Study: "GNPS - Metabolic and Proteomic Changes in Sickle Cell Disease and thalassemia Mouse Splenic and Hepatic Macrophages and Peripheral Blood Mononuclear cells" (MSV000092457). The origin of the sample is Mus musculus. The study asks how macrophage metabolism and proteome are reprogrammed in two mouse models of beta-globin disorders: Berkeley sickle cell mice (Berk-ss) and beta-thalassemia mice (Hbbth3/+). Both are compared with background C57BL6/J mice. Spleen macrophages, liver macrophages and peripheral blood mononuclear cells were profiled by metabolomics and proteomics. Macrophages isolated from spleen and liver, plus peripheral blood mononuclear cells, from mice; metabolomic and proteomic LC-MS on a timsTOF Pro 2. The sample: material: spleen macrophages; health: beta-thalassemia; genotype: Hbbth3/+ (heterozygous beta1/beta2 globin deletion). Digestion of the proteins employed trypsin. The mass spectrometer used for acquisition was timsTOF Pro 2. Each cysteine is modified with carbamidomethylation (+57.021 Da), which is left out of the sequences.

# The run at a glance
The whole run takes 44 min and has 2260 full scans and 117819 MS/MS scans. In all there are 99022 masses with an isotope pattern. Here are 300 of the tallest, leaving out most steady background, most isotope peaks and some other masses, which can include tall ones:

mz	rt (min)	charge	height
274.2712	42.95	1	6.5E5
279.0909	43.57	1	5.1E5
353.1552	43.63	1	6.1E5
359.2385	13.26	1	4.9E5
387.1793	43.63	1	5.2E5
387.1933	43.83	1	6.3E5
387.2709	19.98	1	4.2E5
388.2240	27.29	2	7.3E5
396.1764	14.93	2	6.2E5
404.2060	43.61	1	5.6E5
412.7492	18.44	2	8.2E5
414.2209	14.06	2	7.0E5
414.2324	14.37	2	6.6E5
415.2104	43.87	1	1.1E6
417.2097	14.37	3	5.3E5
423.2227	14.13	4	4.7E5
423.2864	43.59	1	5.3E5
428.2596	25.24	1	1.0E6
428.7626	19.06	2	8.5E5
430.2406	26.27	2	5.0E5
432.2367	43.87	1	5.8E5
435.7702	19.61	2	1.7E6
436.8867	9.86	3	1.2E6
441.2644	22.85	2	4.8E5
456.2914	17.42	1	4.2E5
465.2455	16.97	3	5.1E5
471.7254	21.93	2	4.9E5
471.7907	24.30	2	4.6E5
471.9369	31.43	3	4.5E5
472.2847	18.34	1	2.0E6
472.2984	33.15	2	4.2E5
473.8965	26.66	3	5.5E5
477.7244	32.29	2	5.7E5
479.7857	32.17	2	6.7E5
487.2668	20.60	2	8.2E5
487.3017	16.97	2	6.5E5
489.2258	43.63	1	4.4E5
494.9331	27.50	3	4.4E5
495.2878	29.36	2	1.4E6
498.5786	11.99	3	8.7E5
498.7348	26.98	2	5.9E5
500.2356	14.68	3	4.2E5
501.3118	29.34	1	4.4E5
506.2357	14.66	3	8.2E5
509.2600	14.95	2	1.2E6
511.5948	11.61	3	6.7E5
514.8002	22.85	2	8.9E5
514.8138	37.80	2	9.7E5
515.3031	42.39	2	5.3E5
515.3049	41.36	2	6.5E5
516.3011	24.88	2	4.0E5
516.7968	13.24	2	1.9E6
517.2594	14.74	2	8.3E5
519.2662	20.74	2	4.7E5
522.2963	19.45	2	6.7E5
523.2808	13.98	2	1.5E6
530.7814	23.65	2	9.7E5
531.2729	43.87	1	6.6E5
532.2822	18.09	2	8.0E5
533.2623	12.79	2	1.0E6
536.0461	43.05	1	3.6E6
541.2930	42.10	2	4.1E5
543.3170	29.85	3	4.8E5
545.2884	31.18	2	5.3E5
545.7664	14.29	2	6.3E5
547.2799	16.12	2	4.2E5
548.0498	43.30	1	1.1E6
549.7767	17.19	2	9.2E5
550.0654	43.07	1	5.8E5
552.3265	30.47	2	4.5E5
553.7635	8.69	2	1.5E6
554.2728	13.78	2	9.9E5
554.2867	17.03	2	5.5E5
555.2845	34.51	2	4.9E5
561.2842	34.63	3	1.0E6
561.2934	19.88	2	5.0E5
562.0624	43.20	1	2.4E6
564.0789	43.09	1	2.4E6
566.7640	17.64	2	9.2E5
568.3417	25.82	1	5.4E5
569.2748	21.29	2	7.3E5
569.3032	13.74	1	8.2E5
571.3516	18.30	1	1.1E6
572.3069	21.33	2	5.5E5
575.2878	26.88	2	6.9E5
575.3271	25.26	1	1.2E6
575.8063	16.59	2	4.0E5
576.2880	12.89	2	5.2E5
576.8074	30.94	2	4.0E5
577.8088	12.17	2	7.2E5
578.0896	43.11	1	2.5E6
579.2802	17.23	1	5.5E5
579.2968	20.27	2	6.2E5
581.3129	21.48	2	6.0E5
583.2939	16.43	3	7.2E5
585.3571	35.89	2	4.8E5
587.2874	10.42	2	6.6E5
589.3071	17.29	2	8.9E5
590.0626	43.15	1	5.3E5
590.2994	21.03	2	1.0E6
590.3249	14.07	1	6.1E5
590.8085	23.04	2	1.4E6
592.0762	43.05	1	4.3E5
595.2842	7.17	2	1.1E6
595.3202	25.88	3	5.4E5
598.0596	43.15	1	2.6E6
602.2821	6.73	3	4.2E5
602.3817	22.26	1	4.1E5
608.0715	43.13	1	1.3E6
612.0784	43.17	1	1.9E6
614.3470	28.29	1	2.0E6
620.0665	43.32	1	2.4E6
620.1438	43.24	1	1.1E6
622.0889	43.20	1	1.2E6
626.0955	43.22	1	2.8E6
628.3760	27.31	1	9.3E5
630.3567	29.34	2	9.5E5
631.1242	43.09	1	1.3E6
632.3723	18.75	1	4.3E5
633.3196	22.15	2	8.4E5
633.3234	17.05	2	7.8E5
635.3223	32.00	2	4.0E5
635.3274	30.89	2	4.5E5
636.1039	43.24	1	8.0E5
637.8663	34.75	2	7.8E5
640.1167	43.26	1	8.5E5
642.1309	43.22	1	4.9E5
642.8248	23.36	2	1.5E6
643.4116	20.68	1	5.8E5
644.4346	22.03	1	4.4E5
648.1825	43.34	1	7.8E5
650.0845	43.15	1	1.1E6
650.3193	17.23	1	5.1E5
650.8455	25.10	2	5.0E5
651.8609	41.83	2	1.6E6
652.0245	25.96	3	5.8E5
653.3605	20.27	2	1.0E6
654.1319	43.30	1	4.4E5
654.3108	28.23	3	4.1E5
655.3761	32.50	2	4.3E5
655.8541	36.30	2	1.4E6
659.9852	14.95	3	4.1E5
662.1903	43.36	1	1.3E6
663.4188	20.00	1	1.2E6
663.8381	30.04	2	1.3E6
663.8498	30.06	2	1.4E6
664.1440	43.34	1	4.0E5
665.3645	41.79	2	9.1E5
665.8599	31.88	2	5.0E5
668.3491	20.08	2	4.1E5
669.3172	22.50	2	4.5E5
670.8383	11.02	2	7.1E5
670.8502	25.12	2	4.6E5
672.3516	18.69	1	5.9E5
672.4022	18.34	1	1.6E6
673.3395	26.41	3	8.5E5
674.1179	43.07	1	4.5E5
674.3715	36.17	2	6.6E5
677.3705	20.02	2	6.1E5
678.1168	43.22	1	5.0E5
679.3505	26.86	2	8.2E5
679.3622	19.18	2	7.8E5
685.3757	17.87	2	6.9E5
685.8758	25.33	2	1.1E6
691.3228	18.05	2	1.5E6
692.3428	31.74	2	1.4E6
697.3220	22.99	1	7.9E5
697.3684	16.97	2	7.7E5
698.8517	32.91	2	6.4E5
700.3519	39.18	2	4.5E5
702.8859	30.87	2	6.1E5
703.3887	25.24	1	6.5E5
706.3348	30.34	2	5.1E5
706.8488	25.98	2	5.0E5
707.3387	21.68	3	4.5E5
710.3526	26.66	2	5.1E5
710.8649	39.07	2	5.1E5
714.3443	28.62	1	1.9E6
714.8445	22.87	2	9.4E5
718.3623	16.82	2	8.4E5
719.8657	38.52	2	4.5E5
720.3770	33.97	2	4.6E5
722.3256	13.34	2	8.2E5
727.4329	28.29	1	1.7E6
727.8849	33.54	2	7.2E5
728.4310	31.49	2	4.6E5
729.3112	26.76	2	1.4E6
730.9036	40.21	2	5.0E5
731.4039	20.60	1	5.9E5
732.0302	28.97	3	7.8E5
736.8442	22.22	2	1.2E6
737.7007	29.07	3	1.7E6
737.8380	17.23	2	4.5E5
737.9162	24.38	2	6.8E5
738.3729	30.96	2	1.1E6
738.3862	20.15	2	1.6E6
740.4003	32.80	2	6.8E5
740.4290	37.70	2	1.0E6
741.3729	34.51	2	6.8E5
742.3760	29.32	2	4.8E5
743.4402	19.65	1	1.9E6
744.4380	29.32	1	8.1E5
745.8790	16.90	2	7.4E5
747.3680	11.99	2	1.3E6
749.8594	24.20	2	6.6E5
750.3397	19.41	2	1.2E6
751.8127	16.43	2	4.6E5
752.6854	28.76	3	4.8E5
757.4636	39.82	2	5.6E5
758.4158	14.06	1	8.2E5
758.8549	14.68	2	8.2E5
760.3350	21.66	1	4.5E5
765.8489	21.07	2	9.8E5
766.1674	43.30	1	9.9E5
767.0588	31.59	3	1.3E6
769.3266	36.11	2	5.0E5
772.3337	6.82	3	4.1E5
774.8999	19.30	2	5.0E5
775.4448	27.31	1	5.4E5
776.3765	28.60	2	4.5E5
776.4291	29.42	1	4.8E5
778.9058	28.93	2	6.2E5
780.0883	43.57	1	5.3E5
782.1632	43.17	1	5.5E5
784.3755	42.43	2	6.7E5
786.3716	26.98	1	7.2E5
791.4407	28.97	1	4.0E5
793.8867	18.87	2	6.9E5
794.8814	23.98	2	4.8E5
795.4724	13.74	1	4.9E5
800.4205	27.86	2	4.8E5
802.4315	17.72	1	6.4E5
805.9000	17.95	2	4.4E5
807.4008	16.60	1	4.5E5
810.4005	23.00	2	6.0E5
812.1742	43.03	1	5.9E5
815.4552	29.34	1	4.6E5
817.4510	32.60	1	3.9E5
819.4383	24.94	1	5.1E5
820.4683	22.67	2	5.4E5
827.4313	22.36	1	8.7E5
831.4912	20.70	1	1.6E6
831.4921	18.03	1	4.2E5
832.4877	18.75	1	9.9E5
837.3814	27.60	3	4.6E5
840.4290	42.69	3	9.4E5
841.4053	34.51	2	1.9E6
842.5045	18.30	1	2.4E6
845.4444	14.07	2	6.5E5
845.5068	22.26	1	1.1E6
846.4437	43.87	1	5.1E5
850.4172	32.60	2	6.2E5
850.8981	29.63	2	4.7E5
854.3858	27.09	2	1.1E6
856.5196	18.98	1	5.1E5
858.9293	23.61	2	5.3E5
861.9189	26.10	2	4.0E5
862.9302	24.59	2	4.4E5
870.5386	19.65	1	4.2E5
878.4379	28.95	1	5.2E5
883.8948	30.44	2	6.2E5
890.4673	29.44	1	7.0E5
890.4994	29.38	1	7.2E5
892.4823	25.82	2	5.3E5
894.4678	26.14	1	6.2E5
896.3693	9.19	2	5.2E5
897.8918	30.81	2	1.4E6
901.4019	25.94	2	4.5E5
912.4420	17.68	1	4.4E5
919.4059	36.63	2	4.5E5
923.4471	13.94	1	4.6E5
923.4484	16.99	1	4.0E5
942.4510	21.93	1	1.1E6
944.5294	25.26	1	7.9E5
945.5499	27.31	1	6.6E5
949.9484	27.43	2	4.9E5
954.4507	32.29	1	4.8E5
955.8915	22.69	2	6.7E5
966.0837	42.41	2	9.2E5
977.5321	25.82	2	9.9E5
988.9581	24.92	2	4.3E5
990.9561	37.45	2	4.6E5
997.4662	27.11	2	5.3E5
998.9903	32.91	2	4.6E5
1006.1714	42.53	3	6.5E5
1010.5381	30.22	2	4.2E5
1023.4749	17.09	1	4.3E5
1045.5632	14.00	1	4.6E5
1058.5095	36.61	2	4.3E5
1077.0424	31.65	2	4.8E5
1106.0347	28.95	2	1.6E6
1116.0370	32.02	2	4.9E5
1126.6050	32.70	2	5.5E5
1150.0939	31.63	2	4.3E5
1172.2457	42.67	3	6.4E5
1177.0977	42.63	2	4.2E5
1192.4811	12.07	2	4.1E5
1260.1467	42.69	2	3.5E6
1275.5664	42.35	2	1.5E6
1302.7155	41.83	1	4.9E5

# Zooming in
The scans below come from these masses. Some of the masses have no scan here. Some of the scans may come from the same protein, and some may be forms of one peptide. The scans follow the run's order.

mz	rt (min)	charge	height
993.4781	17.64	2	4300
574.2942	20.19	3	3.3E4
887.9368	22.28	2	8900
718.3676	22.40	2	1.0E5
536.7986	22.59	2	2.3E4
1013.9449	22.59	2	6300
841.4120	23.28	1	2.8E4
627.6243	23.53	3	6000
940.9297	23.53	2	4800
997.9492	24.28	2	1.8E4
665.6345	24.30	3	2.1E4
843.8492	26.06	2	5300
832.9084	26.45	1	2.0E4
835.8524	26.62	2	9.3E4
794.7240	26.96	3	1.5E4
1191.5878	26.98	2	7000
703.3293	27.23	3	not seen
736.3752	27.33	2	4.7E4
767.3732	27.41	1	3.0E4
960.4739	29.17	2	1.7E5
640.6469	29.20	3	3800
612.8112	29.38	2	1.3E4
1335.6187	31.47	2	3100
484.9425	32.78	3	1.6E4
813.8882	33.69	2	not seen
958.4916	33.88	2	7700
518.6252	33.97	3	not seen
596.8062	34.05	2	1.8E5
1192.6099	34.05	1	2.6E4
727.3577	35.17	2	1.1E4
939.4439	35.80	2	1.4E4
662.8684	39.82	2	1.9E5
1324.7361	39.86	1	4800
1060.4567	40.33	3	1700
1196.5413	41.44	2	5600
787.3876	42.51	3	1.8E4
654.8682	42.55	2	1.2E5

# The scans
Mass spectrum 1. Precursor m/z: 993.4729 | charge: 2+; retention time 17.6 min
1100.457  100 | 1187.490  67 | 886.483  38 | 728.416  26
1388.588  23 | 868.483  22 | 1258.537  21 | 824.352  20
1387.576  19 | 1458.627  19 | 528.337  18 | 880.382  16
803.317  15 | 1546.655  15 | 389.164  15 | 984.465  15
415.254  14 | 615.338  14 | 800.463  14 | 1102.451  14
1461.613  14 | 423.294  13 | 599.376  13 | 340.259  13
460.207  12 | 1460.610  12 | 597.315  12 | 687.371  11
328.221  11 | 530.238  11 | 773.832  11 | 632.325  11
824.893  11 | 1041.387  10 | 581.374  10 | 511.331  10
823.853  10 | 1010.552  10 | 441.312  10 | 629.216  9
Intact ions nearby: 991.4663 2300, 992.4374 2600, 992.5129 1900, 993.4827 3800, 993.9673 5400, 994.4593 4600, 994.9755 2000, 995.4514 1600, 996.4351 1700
Candidate sequences:
- LIITSAEASPAECCQHAK	99%
Annotation:
328.221,int. IIT
340.259,b(3)
389.164,int. TSAE
415.254,int. IITS
423.294,b(4)-H2O
441.312,b(4)
528.337,b(5)
581.374,b(6)-H2O
599.376,b(6)
728.416,b(7)
803.317,y(6)
823.853,y(15)++
868.483,b(9)-H2O
880.382,y(16)++
886.483,b(9)
984.465,p-H2O++
1100.457,y(9)
1187.490,y(10)
1258.537,y(11)
1387.576,y(12)
1388.588,y(12) 13C
1458.627,y(13)

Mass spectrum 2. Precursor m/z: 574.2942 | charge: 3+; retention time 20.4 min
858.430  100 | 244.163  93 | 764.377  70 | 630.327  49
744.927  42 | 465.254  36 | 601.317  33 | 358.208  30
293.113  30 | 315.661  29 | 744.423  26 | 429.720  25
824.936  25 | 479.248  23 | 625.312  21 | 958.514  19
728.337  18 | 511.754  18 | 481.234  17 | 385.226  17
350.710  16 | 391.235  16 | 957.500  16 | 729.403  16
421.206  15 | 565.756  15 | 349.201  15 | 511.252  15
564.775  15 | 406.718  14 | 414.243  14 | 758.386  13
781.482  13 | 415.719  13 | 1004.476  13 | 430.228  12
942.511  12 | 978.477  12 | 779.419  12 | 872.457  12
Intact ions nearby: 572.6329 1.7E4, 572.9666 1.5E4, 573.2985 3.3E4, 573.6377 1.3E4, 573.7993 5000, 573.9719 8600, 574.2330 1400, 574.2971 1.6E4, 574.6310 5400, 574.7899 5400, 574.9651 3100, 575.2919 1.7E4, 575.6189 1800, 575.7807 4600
Candidate sequences:
- ERKESLDVYELDPK	99%
Annotation:
244.163,y(2)
293.113,int. YE
315.661,b(5)++
414.243,b(3)
421.206,b(7)-NH3++
429.720,b(7)++
479.248,b(8)++
481.234,y(8)-NH3++
601.317,y(5)
625.312,b(10)++
630.327,b(5)
764.377,y(6)
858.430,b(7)
957.500,b(8)
978.477,y(8)

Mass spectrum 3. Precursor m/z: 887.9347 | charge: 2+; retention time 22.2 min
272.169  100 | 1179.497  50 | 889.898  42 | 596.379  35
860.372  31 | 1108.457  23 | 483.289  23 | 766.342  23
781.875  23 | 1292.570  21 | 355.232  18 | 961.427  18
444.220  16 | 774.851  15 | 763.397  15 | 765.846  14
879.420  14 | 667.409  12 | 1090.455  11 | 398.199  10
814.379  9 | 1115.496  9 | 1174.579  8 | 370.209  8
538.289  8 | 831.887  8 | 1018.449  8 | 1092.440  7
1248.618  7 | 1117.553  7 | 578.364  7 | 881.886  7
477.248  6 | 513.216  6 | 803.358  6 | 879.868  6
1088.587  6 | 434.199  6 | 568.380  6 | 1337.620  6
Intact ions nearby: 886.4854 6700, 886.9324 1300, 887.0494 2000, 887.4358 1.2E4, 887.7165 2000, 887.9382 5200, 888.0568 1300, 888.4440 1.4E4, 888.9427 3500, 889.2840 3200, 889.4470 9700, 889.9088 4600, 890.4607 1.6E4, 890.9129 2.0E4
Candidate sequences:
- LLQQLAM(+15.99)TGTEEGDPR	99%
Annotation:
272.169,y(2)
355.232,b(3)
370.209,int. LQQ
444.220,y(4)
483.289,b(4)
568.380,a(5)
578.364,b(5)-H2O
596.379,b(5)
667.409,b(6)
765.846,y(14)-H2O++
766.342,y(14)-NH3++
774.851,y(14)++
803.358,y(7)
860.372,y(8)
879.420,p-NH3++
961.427,y(9)
1090.455,y(10)-H2O
1108.457,y(10)
1115.496,y(11)-CH4SO
1179.497,y(11)
1292.570,y(12)

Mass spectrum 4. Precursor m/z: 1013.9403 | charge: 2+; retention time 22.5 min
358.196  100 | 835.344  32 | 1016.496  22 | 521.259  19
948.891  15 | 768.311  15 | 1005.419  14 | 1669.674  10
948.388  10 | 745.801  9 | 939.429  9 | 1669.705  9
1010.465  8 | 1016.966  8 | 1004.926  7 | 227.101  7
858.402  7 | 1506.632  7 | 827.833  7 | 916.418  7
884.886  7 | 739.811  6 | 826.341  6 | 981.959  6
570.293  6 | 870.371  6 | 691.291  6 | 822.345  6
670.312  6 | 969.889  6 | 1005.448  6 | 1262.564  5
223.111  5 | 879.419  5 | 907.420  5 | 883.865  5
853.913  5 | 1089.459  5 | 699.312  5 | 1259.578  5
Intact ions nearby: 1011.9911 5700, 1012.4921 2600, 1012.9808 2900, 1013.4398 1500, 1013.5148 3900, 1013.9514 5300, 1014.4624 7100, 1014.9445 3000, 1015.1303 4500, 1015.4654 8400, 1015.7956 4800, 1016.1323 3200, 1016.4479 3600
Candidate sequences:
- NNKNHCGIASYCSYPEI	90%
Annotation:
227.101,int. PE
358.196,y(3)
521.259,y(4)
768.311,b(6)
826.341,b(14)-H2O++
835.344,b(14)++
883.865,b(15)++
948.388,b(16)++
948.891,b(16)++ 13C
1004.926,p-H2O++
1005.419,p-NH3++
1089.459,y(9)
1259.578,b(11)
1506.632,b(13)
1669.674,b(14)

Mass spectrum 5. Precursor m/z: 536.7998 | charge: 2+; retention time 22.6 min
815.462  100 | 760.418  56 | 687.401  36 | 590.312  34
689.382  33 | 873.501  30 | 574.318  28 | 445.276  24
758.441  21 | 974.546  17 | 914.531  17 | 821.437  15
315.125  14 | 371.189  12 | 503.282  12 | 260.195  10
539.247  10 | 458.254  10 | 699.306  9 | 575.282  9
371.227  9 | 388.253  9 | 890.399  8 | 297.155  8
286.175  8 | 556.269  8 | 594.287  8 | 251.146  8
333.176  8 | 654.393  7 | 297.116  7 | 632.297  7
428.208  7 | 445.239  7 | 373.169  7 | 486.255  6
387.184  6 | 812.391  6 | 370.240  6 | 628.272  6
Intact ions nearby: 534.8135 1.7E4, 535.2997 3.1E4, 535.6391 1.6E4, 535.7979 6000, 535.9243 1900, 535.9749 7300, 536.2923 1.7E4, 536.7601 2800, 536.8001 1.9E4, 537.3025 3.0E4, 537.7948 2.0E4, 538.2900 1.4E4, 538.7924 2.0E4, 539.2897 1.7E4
Candidate sequences:
- SAVGALEGQLK	99%
Annotation:
260.195,y(2)
297.155,b(4)-H2O
371.189,int. GALE
371.227,y(3)-NH3
388.253,y(3)
445.276,y(4)
574.318,y(5)
687.401,y(6)
758.441,y(7)
815.462,y(8)
914.531,y(9)

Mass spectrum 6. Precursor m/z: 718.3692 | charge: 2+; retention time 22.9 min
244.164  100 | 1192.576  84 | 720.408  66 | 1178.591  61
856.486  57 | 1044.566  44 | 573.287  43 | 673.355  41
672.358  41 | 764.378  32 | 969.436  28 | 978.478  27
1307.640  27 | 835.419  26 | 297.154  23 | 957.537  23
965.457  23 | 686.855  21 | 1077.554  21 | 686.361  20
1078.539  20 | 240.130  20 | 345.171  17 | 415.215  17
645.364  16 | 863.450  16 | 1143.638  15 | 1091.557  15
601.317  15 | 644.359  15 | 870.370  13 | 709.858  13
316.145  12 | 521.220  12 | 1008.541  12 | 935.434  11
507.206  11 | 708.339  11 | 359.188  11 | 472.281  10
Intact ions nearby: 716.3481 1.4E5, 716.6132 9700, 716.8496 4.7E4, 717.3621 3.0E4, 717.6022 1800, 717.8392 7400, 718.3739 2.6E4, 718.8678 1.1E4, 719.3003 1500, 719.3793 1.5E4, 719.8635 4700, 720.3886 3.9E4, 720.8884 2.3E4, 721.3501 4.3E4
Relative to scan 2, this peptide measures about 285.14 Da lighter. Shared peaks include that scan's y(2), y(5), y(6) and y(8). Moved by the same mass: scan 2's b(7) to 573.287 (b(5) here), b(8) to 672.358 (b(6) here).
Candidate sequences:
- KESLDVYELDPK	99%
Annotation:
240.130,b(2)-H2O
244.164,y(2)
345.171,b(3)
359.188,y(3)
472.281,y(4)
507.206,int. DVYE
521.220,int. YELD
573.287,b(5)
601.317,y(5)
644.359,a(6)
672.358,b(6)
709.858,p-NH3++
764.378,y(6)
835.419,b(7)
863.450,y(7)
978.478,y(8)
1077.554,b(9)
1091.557,y(9)
1178.591,y(10)
1192.576,b(10)
1307.640,y(11)

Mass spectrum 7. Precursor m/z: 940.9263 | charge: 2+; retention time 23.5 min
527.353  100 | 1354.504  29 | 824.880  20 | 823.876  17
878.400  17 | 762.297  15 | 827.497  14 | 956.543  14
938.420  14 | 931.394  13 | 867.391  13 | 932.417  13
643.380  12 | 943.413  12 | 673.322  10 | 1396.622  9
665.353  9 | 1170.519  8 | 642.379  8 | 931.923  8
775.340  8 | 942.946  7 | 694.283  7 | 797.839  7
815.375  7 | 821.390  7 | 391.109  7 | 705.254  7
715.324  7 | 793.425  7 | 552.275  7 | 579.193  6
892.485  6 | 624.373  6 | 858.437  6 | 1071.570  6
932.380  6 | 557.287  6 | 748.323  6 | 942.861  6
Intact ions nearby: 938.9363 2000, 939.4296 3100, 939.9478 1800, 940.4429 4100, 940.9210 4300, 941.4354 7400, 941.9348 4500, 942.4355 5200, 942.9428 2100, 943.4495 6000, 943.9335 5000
Candidate sequences:
- FSWDNCDEGKDPAVIK	99%
Annotation:
527.353,y(5)
624.373,y(6)-H2O
642.379,y(6)
673.322,y(12)++
823.876,y(14)++
827.497,y(8)
867.391,y(15)++
931.923,p-H2O++
932.417,p-NH3++
956.543,y(9)
1071.570,y(10)
1354.504,b(11)

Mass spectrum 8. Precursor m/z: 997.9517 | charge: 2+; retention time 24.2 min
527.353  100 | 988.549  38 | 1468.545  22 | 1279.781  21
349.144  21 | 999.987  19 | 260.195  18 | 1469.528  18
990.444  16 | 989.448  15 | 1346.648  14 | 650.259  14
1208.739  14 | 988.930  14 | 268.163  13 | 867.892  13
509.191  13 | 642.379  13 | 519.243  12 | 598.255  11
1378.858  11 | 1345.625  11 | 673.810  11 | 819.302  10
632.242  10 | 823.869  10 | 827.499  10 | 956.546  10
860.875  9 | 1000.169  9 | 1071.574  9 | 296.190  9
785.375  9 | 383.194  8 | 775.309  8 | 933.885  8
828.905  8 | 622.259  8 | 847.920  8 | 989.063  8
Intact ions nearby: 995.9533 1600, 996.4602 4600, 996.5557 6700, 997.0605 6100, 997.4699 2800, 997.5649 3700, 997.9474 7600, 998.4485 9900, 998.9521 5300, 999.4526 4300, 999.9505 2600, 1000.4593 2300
Compared with scan 7, the neutral mass is about 114.05 Da heavier. Shared peaks include that scan's y(5), y(6), y(8), y(9), y(10) and y(14)++. Shifted by that mass: scan 7's b(11) to 1468.545 (b(13) here).
Candidate sequences:
- GGFSWDNCDEGKDPAVIK	90%
Annotation:
260.195,y(2)
268.163,int. PAV
349.144,b(4)
527.353,y(5)
622.259,a(6)
632.242,b(6)-H2O
642.379,y(6)
650.259,b(6)
823.869,y(14)++
827.499,y(8)
956.546,y(9)
988.930,p-H2O++
989.448,p-NH3++
1071.574,y(10)
1345.625,y(12)
1468.545,b(13)

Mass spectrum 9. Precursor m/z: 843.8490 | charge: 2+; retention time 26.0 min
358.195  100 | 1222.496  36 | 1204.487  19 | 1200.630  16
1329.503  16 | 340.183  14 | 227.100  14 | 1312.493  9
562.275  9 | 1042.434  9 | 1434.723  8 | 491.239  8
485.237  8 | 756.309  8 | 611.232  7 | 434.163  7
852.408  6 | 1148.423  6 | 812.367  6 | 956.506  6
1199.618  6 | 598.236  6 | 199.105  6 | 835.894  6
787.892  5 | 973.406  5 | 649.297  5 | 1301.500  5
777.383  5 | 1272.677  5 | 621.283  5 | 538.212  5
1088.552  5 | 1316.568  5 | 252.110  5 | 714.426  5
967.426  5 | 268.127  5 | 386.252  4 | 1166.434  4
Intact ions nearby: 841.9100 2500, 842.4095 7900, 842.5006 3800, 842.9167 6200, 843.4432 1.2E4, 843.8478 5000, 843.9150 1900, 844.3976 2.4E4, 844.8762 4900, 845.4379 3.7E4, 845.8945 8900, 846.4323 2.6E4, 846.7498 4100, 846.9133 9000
Candidate sequences:
- NH(+15.99)CGIASYCSYPEI	25%
- something else	75%
Annotation:
340.183,y(3)-H2O
358.195,y(3)
598.236,b(5)
756.309,b(7)
1148.423,b(10)-H2O
1166.434,b(10)
1301.500,a(11)
1312.493,b(11)-NH3
1329.503,b(11)

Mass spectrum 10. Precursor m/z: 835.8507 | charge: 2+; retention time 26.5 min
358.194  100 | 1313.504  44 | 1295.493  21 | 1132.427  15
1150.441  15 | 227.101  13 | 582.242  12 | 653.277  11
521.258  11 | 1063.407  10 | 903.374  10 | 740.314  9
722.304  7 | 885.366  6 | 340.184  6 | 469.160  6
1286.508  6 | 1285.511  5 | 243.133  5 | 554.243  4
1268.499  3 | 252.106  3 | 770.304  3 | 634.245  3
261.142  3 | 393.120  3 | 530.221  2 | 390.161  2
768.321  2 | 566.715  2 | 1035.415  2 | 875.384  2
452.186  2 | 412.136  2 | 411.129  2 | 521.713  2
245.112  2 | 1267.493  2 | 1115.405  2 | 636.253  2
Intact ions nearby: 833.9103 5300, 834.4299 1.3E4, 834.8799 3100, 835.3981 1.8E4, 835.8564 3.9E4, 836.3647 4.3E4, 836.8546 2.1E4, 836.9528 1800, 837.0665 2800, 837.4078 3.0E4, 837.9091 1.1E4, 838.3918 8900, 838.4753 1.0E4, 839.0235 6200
Compared with scan 4, this peptide measures about 356.18 Da lighter. The peaks in common include that scan's y(3) and y(4). Shifted by that mass, divided by the ion's charge: that scan's b(6) to 412.136 (b(3) here), b(13) to 1150.441 (b(10) here), b(14) to 1313.504 (b(11) here), b(16)++ to 770.304 (b(13)++ here).
Candidate sequences:
- NHCGIASYCSYPEI	99%
Annotation:
227.101,int. PE
243.133,y(2)-H2O
252.106,b(2)
261.142,y(2)
340.184,y(3)-H2O
358.194,y(3)
390.161,int. YPE
393.120,int. SYC-H2O
411.129,int. SYC
412.136,b(3)
452.186,b(8)++
469.160,b(4)
521.258,y(4)
566.715,b(10)-H2O++
582.242,b(5)
636.253,b(6)-NH3
653.277,b(6)
722.304,b(7)-H2O
740.314,b(7)
768.321,y(6)
770.304,b(13)++
875.384,a(8)
885.366,b(8)-H2O
903.374,b(8)
1035.415,a(9)
1063.407,b(9)
1132.427,b(10)-H2O
1150.441,b(10)
1285.511,a(11)
1286.508,a(11) 13C
1295.493,b(11)-H2O
1313.504,b(11)

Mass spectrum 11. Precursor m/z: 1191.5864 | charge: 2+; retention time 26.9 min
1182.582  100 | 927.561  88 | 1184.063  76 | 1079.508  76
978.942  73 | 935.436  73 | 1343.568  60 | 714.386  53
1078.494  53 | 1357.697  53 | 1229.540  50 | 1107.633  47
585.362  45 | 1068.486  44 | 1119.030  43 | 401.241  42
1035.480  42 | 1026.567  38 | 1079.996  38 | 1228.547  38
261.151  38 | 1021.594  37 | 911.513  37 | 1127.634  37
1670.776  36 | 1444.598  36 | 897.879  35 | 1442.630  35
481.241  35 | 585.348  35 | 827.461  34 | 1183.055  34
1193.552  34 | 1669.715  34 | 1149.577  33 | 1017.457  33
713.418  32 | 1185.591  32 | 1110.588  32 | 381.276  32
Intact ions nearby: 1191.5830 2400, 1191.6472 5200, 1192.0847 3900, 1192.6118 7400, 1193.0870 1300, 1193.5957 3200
Candidate sequences:
- LISLSAQNLVDCSNEEKYGNK	99%
Annotation:
261.151,y(2)
401.241,int. ISLS
481.241,y(4)
585.362,b(6)
713.418,b(7)
827.461,b(8)
1021.594,b(10)-H2O
1068.486,y(9)
1078.494,y(19)++
1182.582,p-H2O++
1183.055,p-NH3++
1228.547,y(10)
1229.540,y(10) 13C
1343.568,y(11)
1442.630,y(12)

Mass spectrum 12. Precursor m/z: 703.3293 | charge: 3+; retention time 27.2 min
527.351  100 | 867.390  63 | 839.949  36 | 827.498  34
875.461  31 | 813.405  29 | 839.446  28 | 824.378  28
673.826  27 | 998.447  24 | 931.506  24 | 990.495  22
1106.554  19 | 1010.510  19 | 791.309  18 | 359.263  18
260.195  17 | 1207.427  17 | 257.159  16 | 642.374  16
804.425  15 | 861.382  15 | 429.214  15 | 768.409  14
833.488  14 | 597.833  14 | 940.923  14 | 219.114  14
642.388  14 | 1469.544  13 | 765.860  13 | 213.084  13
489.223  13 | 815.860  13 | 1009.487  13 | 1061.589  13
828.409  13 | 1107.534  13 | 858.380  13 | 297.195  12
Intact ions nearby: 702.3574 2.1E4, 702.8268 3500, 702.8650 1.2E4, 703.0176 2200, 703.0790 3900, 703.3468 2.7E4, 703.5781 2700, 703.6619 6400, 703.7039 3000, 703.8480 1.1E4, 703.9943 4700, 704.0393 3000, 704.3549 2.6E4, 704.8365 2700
Relative to scan 8, the neutral mass is about 113.08 Da heavier. Recurring here: that scan's y(2), y(5), y(6) and y(8).
Candidate sequences:
- LGGFSWDNCDEGKDPAVIK	90%
Annotation:
260.195,y(2)
359.263,y(3)
527.351,y(5)
642.388,y(6)
791.309,b(14)++
827.498,y(8)
858.380,y(15)-H2O++
867.390,y(15)++
940.923,y(16)++

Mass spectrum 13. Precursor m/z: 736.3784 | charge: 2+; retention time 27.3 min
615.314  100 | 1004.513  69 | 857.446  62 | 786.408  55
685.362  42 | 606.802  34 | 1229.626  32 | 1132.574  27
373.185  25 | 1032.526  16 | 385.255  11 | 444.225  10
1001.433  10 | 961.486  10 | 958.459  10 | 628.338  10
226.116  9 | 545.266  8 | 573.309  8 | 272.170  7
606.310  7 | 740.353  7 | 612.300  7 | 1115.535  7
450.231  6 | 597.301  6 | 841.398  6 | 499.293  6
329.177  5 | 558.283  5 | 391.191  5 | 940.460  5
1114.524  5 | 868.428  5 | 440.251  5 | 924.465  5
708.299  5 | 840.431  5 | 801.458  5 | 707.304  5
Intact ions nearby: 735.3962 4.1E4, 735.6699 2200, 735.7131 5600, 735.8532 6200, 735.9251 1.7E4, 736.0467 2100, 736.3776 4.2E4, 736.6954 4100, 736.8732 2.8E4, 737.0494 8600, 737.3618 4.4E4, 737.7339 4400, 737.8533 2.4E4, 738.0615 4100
Candidate sequences:
- ELPQFATGENLPR	99%
Annotation:
226.116,int. PQ
272.170,y(2)
373.185,int. PQF
385.255,y(3)
444.225,int. PQFA
450.231,b(4)-H2O
499.293,y(4)
558.283,y(10)-NH3++
597.301,b(5)-H2O
606.310,y(11)-H2O++
606.802,y(11)-NH3++
615.314,b(5)
628.338,y(5)
685.362,y(6)
786.408,y(7)
857.446,y(8)
1004.513,y(9)
1115.535,y(10)-NH3
1132.574,y(10)
1229.626,y(11)

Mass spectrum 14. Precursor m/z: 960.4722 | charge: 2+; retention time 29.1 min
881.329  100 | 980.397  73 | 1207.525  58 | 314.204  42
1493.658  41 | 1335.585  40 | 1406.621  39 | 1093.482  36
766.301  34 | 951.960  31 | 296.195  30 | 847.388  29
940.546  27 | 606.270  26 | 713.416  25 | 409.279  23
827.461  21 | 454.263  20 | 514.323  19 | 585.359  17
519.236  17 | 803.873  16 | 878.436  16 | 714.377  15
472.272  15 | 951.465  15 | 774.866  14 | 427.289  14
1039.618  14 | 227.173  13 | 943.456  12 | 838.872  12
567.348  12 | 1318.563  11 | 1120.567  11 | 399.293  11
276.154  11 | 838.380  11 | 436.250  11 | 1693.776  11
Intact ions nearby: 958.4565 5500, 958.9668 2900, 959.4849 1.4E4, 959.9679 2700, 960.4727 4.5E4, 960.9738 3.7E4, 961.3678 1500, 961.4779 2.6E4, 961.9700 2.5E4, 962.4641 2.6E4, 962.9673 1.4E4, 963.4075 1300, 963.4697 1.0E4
Compared with scan 11, the neutral mass is about 462.23 Da lighter. Recurring here: scan 11's b(6), b(7) and b(8). Shifted by that mass, divided by the ion's charge: scan 11's y(9) to 606.270 (y(5) here), y(10) to 766.301 (y(6) here), y(11) to 881.329 (y(7) here), y(12) to 980.397 (y(8) here), y(19)++ to 847.388 (y(15)++ here).
Candidate sequences:
- LISLSAQNLVDCSNEEK	99%
Annotation:
227.173,b(2)
276.154,y(2)
296.195,b(3)-H2O
314.204,b(3)
399.293,a(4)
409.279,b(4)-H2O
427.289,b(4)
514.323,b(5)
519.236,y(4)
567.348,b(6)-H2O
585.359,b(6)
606.270,y(5)
713.416,b(7)
766.301,y(6)
803.873,y(14)++
827.461,b(8)
838.380,y(15)-H2O++
838.872,y(15)-NH3++
847.388,y(15)++
881.329,y(7)
940.546,b(9)
951.465,p-H2O++
951.960,p-NH3++
980.397,y(8)
1039.618,b(10)
1093.482,y(9)
1207.525,y(10)
1318.563,y(11)-NH3
1335.585,y(11)
1406.621,y(12)
1493.658,y(13)
1693.776,y(15)

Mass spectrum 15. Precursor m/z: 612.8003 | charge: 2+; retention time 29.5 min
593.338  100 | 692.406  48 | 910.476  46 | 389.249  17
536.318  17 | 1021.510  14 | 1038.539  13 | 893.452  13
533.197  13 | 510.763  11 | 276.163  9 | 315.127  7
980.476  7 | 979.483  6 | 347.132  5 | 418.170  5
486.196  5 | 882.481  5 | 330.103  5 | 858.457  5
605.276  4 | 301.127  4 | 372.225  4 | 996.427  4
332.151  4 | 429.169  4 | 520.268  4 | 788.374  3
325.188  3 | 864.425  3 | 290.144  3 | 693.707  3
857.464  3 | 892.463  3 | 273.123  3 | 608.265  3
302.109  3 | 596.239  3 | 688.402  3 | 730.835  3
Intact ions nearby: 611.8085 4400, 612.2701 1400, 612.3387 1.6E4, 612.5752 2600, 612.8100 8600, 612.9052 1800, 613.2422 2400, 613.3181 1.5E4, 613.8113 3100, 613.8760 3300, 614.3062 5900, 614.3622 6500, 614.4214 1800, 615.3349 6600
Candidate sequences:
- DAQW(+31.99)VGFITR	90%
Annotation:
276.163,y(2)
315.127,b(3)
347.132,int. QW(+31.99)
372.225,y(3)-NH3
389.249,y(3)
418.170,int. AQW(+31.99)
510.763,y(8)-H2O++
533.197,b(4)
536.318,y(4)
593.338,y(5)
692.406,y(6)
892.463,y(7)-H2O
893.452,y(7)-NH3
910.476,y(7)
1021.510,y(8)-NH3
1038.539,y(8)

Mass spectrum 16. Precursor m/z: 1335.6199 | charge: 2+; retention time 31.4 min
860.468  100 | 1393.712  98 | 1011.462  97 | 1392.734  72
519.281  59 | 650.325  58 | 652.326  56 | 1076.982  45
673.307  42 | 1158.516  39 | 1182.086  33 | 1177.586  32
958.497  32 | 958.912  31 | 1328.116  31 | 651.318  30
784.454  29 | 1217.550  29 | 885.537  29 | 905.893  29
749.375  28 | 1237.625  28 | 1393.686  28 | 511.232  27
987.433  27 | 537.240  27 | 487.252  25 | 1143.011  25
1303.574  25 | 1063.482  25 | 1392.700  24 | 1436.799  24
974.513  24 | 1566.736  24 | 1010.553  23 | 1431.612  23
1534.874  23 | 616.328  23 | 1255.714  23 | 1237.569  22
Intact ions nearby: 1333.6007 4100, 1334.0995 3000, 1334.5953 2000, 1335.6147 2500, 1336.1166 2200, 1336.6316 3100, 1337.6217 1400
Candidate sequences:
- LLEYMPLPPEEAENGENAGNEEPK	90%
Annotation:
519.281,b(4)
537.240,int. LEYM
650.325,b(5)
673.307,y(6)
860.468,b(7)
905.893,y(17)++
987.433,y(9)
1158.516,y(11)

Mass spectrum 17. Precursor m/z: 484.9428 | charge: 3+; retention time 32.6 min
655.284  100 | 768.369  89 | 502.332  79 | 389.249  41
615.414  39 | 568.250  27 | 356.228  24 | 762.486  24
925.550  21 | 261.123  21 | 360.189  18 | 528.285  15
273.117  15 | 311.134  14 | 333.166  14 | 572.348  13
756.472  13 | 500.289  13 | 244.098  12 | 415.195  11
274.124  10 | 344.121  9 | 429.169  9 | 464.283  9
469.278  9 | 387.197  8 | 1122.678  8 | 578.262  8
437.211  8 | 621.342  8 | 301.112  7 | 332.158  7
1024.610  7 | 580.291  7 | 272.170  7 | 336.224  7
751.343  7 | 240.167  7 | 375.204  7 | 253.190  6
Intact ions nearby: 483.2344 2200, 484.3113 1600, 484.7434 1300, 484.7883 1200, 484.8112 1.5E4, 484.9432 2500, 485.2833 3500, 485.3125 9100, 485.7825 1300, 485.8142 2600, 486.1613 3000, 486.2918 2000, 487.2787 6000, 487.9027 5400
Candidate sequences:
- IM(+15.99)APVYFILGGKK	99%
Annotation:
261.123,b(2)
332.158,b(3)
356.228,int. LGGK
360.189,int. PVY
389.249,y(4)
464.283,b(5)-CH4SO
500.289,a(5)
502.332,y(5)
528.285,b(5)
615.414,y(6)
762.486,y(7)
925.550,y(8)
1024.610,y(9)

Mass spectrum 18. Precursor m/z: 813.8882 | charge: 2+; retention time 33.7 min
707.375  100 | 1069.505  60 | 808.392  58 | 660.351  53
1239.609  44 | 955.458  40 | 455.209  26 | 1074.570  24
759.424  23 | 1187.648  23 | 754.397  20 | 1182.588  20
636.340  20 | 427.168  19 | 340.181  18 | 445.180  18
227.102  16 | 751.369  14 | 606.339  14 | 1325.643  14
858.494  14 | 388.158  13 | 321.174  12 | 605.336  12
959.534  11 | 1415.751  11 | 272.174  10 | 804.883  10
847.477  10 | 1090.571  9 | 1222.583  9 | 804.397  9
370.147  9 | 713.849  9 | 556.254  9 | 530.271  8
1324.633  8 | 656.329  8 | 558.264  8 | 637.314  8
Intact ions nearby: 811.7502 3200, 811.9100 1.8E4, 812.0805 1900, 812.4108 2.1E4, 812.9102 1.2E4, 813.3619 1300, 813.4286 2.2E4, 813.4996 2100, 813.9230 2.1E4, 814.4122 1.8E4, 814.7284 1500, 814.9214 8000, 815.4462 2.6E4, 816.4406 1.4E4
Candidate sequences:
- NSWGLNFGDQGYIR	99%
Annotation:
370.147,b(3)-H2O
388.158,b(3)
427.168,b(4)-H2O
445.180,b(4)
530.271,a(5)
558.264,b(5)
636.340,y(5)
751.369,y(6)
804.883,p-H2O++
808.392,y(7)
955.458,y(8)
1069.505,y(9)
1182.588,y(10)
1222.583,y(11)-NH3
1239.609,y(11)

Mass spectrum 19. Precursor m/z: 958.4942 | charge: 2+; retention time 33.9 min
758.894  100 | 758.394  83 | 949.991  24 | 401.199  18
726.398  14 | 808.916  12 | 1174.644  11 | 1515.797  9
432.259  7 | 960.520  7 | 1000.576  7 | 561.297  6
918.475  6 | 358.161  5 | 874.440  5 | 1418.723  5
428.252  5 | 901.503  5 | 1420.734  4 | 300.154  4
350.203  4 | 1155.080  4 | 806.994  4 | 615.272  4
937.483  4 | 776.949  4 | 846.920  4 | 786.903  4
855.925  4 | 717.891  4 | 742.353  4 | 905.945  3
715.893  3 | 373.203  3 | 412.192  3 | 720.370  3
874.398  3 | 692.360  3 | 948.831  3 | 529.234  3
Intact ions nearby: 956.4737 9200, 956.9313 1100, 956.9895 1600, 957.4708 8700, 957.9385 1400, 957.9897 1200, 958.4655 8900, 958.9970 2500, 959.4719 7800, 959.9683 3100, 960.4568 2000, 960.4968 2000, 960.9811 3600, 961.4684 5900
Candidate sequences:
- AVETPPM(+15.99)SSVNLLEGLSR	90%
Annotation:
300.154,b(3)
401.199,b(4)
432.259,y(4)
561.297,y(5)
726.398,y(14)-CH4SO++
742.353,b(7)
758.394,y(14)++
758.894,y(14)++ 13C
808.916,y(15)++
901.503,y(8)
949.991,p-NH3++
1000.576,y(9)
1174.644,y(11)
1418.723,y(13)
1420.734,b(14)-CH4SO
1515.797,y(14)

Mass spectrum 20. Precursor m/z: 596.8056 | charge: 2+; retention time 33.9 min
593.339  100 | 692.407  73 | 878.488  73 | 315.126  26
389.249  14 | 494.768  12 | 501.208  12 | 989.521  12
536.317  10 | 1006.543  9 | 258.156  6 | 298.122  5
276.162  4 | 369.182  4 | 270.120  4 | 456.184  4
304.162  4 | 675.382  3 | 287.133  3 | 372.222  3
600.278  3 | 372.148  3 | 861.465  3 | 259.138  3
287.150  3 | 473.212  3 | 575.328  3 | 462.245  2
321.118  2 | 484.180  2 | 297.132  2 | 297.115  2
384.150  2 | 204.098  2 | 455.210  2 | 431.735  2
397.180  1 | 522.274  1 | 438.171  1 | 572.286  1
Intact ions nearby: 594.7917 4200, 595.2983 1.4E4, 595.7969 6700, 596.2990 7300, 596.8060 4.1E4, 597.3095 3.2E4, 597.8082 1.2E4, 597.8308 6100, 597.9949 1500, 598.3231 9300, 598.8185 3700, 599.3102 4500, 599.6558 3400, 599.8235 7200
Compared with scan 15, this peptide measures about 31.99 Da lighter. Recurring here: that scan's b(3), y(2), y(3), y(4), y(5) and y(6). Moved by the same mass: scan 15's b(4) to 501.208, y(7) to 878.488, y(8) to 1006.543.
Candidate sequences:
- DAQWVGFITR	99%
Annotation:
258.156,y(2)-H2O
259.138,y(2)-NH3
276.162,y(2)
287.133,a(3)
297.115,b(3)-H2O
304.162,int. VGF
315.126,b(3)
372.222,y(3)-NH3
389.249,y(3)
473.212,a(4)
484.180,b(4)-NH3
494.768,y(8)-H2O++
501.208,b(4)
536.317,y(4)
575.328,y(5)-H2O
593.339,y(5)
600.278,b(5)
675.382,y(6)-NH3
692.407,y(6)
861.465,y(7)-NH3
878.488,y(7)
989.521,y(8)-NH3
1006.543,y(8)

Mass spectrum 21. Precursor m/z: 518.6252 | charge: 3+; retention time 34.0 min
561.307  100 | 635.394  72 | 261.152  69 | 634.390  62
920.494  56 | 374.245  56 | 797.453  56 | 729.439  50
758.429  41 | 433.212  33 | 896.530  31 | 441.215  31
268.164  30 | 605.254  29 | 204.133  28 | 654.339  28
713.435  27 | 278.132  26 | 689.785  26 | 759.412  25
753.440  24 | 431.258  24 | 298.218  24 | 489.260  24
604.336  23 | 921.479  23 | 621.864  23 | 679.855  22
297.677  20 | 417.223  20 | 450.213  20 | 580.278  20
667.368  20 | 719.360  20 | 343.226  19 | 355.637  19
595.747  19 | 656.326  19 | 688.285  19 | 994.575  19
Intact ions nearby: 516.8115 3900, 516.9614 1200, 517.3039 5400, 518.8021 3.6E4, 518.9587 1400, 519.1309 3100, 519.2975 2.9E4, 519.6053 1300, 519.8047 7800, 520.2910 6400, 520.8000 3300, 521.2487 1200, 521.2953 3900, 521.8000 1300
Candidate sequences:
- TKIM(+15.99)APVYFILGGK	99%
Annotation:
204.133,y(2)
261.152,y(3)
268.164,int. APV
374.245,y(4)
561.307,b(5)
634.390,y(6)
667.368,b(12)-NH3++
797.453,y(7)
896.530,y(8)
920.494,b(8)

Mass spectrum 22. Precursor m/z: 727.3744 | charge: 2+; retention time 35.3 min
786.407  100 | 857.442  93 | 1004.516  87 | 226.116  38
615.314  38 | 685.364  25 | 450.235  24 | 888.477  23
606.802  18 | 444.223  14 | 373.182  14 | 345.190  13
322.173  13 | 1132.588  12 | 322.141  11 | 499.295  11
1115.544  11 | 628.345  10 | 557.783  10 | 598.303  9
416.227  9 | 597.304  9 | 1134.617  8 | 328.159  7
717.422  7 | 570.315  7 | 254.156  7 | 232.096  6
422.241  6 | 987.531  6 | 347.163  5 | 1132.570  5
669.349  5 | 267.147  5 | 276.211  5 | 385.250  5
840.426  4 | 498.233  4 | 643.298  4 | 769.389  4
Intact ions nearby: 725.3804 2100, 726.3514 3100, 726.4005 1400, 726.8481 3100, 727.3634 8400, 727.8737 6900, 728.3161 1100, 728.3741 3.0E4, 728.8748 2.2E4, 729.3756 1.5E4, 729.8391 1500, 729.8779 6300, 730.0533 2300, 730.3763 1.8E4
Against scan 13, the neutral mass is about 18.01 Da lighter. Shared peaks include that scan's y(3), y(4), y(5), y(6), y(7), y(8), y(9) and y(10). Moved by the same mass: that scan's b(5) to 597.304.
Candidate sequences:
- (-18.01)-ELPQFATGENLPR	75%
- something else	25%
Annotation:
226.116,int. PQ
322.173,b(3)
385.250,y(3)
422.241,a(4)
444.223,int. PQFA
450.235,b(4)
499.295,y(4)
557.783,y(10)-H2O++
597.304,b(5)
606.802,y(11)-NH3++
615.314,y(11)++
628.345,y(5)
685.364,y(6)
769.389,b(7)
786.407,y(7)
840.426,y(8)-NH3
857.442,y(8)
1004.516,y(9)
1115.544,y(10)-NH3
1132.570,y(10)

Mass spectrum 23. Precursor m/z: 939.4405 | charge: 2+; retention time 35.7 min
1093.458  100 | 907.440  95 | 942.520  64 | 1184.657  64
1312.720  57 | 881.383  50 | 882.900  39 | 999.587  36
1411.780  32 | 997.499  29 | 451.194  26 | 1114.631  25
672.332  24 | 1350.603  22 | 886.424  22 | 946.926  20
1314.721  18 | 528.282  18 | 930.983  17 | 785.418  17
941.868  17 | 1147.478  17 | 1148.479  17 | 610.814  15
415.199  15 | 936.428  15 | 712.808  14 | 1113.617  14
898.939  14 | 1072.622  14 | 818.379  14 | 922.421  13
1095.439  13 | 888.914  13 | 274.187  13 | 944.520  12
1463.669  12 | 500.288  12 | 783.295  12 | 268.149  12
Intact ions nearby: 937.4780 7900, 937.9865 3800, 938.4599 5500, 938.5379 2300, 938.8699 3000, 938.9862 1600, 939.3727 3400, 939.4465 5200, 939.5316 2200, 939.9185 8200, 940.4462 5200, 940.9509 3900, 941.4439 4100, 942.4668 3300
Candidate sequences:
- LPGM(+15.99)IGSLPDPFGEEM(+15.99)R	90%
Annotation:
415.199,b(4)
451.194,y(3)
500.288,a(5)
528.282,b(5)
672.332,b(7)
785.418,b(8)
881.383,y(7)
882.900,y(16)++
907.440,p-CH4SO++
997.499,b(10)
1093.458,y(9)
1350.603,y(12)
1463.669,y(13)

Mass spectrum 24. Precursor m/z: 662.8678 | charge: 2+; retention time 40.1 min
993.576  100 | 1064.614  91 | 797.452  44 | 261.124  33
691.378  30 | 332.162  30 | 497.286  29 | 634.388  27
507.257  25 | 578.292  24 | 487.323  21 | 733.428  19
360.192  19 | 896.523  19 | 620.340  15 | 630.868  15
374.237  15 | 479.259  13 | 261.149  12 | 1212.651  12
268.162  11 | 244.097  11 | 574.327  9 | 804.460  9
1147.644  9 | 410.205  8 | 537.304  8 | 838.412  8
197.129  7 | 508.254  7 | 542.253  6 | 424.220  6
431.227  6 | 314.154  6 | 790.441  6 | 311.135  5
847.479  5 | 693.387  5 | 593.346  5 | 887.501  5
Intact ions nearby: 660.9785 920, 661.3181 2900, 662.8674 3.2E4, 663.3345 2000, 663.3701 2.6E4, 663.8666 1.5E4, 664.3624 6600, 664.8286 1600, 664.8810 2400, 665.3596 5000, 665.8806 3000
Compared with scan 17, the neutral mass is about 128.09 Da lighter. Recurring here: scan 17's b(2) and b(3). Moved by the same mass: that scan's y(5) to 374.237 (y(4) here), y(6) to 487.323 (y(5) here), y(7) to 634.388 (y(6) here), y(8) to 797.452 (y(7) here), y(9) to 896.523 (y(8) here).
Candidate sequences:
- IM(+15.99)APVYFILGGK	99%
Annotation:
197.129,b(2)-CH4SO
261.124,b(2)
261.149,y(3)
268.162,b(3)-CH4SO
311.135,int. YF
314.154,b(3)-H2O
332.162,b(3)
360.192,int. PVY
374.237,y(4)
410.205,int. VYF
424.220,int. YFI
431.227,int. APVY
487.323,y(5)
497.286,y(9)++
507.257,int. PVYF
537.304,int. YFIL
620.340,int. PVYFI
630.868,p-CH4SO++
634.388,y(6)
733.428,int. PVYFIL
797.452,y(7)
838.412,b(7)
887.501,b(8)-CH4SO
896.523,y(8)
993.576,y(9)
1064.614,y(10)
1147.644,y(11)-CH4SO

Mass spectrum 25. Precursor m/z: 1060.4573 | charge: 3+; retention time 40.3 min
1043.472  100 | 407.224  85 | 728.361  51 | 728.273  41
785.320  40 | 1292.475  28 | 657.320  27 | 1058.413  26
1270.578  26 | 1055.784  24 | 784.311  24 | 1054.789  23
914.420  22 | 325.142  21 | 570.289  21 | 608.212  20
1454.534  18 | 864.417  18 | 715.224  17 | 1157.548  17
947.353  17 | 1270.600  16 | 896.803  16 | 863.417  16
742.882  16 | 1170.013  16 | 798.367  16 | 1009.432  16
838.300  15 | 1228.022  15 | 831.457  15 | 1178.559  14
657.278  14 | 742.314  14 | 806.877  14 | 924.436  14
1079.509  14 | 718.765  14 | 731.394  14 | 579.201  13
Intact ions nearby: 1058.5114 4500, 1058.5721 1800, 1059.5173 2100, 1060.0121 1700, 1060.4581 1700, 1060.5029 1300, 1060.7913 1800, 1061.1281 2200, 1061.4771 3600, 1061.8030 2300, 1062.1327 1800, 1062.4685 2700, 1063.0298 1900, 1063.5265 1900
Candidate sequences:
- GCGGGYM(+31.99)TEAFQYIIDNGGIEADASYPYK	35%
- something else	65%
Annotation:
407.224,y(3)
570.289,y(4)
657.320,y(5)
715.224,b(7)
728.361,y(6)
798.367,y(15)-NH3++
806.877,y(15)++
863.417,y(16)++
914.420,y(8)
1043.472,y(9)
1054.789,p-NH3+++
1270.600,y(12)
1454.534,b(13)

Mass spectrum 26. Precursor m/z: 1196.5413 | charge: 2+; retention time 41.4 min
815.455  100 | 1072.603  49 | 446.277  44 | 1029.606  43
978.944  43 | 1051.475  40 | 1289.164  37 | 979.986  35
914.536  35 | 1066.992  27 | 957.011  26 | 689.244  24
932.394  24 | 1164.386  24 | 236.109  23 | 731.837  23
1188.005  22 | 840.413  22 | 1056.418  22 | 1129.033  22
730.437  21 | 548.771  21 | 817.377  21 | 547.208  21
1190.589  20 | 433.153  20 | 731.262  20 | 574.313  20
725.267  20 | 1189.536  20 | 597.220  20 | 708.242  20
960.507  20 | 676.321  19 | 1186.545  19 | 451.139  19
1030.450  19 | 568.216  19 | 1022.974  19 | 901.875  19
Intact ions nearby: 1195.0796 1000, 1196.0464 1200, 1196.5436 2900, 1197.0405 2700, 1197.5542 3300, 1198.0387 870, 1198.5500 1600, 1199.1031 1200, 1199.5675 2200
Candidate sequences:
- YQGSCGACW(+31.99)AFSAVGALEGQLK	35%
- something else	65%
Annotation:
574.313,y(5)
815.455,y(8)
914.536,y(9)
978.944,y(18)++
1072.603,y(11)
1188.005,p-NH3++

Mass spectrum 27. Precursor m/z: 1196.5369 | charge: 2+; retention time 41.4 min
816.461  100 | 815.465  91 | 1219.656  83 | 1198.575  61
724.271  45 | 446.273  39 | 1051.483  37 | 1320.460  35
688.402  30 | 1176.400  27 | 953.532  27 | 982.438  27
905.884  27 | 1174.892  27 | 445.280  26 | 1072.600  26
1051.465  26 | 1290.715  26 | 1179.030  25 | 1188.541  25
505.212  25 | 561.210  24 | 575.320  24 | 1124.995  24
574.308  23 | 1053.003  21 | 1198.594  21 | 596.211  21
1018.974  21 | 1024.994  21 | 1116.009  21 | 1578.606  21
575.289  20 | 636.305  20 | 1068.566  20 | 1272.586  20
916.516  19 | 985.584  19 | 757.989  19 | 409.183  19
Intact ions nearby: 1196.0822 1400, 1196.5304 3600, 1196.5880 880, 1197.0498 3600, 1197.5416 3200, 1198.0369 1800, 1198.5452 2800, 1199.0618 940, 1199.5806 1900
Candidate sequences:
- YQGSCGACW(+31.99)AFSAVGALEGQLK	40%
- something else	60%
Annotation:
445.280,y(4)
596.211,b(5)
724.271,b(7)
815.465,y(8)
985.584,y(10)
1072.600,y(11)
1219.656,y(12)
1290.715,y(13)
1320.460,b(11)

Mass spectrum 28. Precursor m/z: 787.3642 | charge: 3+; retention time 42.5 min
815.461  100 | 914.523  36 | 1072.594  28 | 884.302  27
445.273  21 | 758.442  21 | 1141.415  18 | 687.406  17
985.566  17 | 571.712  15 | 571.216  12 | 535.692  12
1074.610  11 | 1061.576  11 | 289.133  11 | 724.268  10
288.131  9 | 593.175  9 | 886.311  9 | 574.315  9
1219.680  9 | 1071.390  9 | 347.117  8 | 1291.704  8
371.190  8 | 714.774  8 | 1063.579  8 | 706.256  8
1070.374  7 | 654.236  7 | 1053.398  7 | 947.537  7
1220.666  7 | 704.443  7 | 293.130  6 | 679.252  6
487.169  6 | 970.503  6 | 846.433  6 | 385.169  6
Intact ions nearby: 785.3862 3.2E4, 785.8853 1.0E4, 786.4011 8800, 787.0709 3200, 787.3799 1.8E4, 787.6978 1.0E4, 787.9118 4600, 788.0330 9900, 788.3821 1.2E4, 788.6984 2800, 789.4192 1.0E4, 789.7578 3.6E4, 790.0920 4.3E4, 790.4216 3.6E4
Relative to scan 5, this peptide measures about 1287.49 Da heavier. The peaks in common include that scan's y(4), y(5), y(6), y(7), y(8) and y(9).
Candidate sequences:
- YQGSCGACWAFSAVGALEGQLK	99%
Annotation:
347.117,int. CW
371.190,int. GALE
445.273,y(4)
574.315,y(5)
687.406,y(6)
706.256,b(7)-H2O
724.268,b(7)
758.442,y(7)
815.461,y(8)
884.302,b(8)
914.523,y(9)
985.566,y(10)
1070.374,b(9)
1072.594,y(11)
1141.415,b(10)
1219.680,y(12)

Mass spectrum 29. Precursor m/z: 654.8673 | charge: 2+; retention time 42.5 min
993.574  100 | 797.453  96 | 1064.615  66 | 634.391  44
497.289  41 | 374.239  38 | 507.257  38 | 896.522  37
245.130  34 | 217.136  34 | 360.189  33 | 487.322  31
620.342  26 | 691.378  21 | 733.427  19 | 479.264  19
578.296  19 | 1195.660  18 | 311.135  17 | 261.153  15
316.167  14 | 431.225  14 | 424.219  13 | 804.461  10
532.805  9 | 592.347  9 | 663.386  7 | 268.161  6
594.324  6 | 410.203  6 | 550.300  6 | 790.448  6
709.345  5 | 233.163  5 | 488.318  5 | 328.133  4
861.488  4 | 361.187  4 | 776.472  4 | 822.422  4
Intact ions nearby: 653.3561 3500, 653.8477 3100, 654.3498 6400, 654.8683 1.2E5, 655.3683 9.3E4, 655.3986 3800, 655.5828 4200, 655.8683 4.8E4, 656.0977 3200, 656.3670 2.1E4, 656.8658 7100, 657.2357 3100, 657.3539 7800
Against scan 24, this peptide measures about 16.00 Da lighter. Recurring here: scan 24's y(4), y(5), y(6), y(7), y(8), y(9), y(9)++ and y(10). Shifted by that mass: that scan's b(2) to 245.130, b(3) to 316.167, b(7) to 822.422.
Candidate sequences:
- IMAPVYFILGGK	99%
Annotation:
217.136,a(2)
245.130,b(2)
261.153,y(3)
311.135,int. YF
316.167,b(3)
360.189,int. PVY
374.239,y(4)
410.203,int. VYF
424.219,int. YFI
431.225,int. APVY
487.322,y(5)
497.289,y(9)++
507.257,int. PVYF
532.805,y(10)++
620.342,int. PVYFI
634.391,y(6)
733.427,int. PVYFIL
797.453,y(7)
822.422,b(7)
896.522,y(8)
993.574,y(9)
1064.615,y(10)
1195.660,y(11)

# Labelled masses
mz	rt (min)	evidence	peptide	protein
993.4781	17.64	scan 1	LIITSAEASPAECCQHAK	Gapvd1
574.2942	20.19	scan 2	ERKESLDVYELDPK	Asah1
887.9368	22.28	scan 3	LLQQLAM(+15.99)TGTEEGDPR	Gapvd1
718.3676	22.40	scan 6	KESLDVYELDPK	Asah1
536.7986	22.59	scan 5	SAVGALEGQLK	Ctss
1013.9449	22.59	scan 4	NNKNHCGIASYCSYPEI	Ctss
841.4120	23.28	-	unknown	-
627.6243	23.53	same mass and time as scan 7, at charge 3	FSWDNCDEGKDPAVIK	Gm2a
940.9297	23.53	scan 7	FSWDNCDEGKDPAVIK	Gm2a
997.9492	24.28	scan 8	GGFSWDNCDEGKDPAVIK	Gm2a
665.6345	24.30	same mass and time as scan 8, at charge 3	GGFSWDNCDEGKDPAVIK	Gm2a
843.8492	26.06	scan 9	NH(+15.99)CGIASYCSYPEI (only a guess)	Ctss, if the peptide is right
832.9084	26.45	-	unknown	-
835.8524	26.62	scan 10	NHCGIASYCSYPEI	Ctss
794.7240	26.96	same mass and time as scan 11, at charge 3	LISLSAQNLVDCSNEEKYGNK	Ctss
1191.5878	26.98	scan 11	LISLSAQNLVDCSNEEKYGNK	Ctss
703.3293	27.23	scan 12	LGGFSWDNCDEGKDPAVIK	Gm2a
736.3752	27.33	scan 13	ELPQFATGENLPR	Api5
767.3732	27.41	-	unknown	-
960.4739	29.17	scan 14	LISLSAQNLVDCSNEEK	Ctss
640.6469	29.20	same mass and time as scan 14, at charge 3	LISLSAQNLVDCSNEEK	Ctss
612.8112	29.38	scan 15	DAQW(+31.99)VGFITR	Asah1
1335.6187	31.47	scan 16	LLEYMPLPPEEAENGENAGNEEPK	Api5
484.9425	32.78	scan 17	IM(+15.99)APVYFILGGKK	Asah1
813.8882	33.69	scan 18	NSWGLNFGDQGYIR	Ctss
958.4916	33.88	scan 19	AVETPPM(+15.99)SSVNLLEGLSR	Gapvd1
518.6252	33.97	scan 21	TKIM(+15.99)APVYFILGGK	Asah1
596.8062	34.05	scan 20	DAQWVGFITR	Asah1
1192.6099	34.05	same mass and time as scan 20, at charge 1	DAQWVGFITR	Asah1
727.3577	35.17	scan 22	(-18.01)-ELPQFATGENLPR (uncertain)	Api5, if the peptide is right
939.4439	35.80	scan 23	LPGM(+15.99)IGSLPDPFGEEM(+15.99)R	Asah1
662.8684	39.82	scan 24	IM(+15.99)APVYFILGGK	Asah1
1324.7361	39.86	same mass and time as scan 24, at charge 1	IM(+15.99)APVYFILGGK	Asah1
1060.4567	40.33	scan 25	GCGGGYM(+31.99)TEAFQYIIDNGGIEADASYPYK (only a guess)	Ctss, if the peptide is right
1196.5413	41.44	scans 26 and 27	YQGSCGACW(+31.99)AFSAVGALEGQLK (only a guess)	Ctss, if the peptide is right
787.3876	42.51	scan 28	YQGSCGACWAFSAVGALEGQLK	Ctss
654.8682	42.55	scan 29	IMAPVYFILGGK	Asah1

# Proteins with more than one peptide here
- Scans 1, 3 and 19: 3 peptides of GTPase-activating protein and VPS9 domain-containing protein 1 (Gapvd1, Q6PAR5). These scans cover residues 58-75, 347-362 and 387-404 of its 1458 residues.
- Scans 2, 6, 15, 17, 20, 21, 23, 24 and 29: 7 peptides of Acid ceramidase (Asah1, Q9WV54). These scans cover residues 100-116, 244-253, 272-286 and 296-309 of its 394 residues.
- Scans 4, 5, 10, 11, 14, 18 and 28: 7 peptides of Cathepsin S (Ctss, O70370). These scans cover residues 140-161, 167-187, 307-320 and 324-340 of its 340 residues. Scans 9, 25, 26 and 27 may belong here too.
- Scans 7, 8 and 12: 3 peptides of Ganglioside GM2 activator (Gm2a, Q60648). These scans cover residues 31-49 of its 193 residues.
- Scans 13 and 16: 2 peptides of Apoptosis inhibitor 5 (Api5, O35841). These scans cover residues 85-97 and 314-337 of its 504 residues. Scan 22 may belong here too.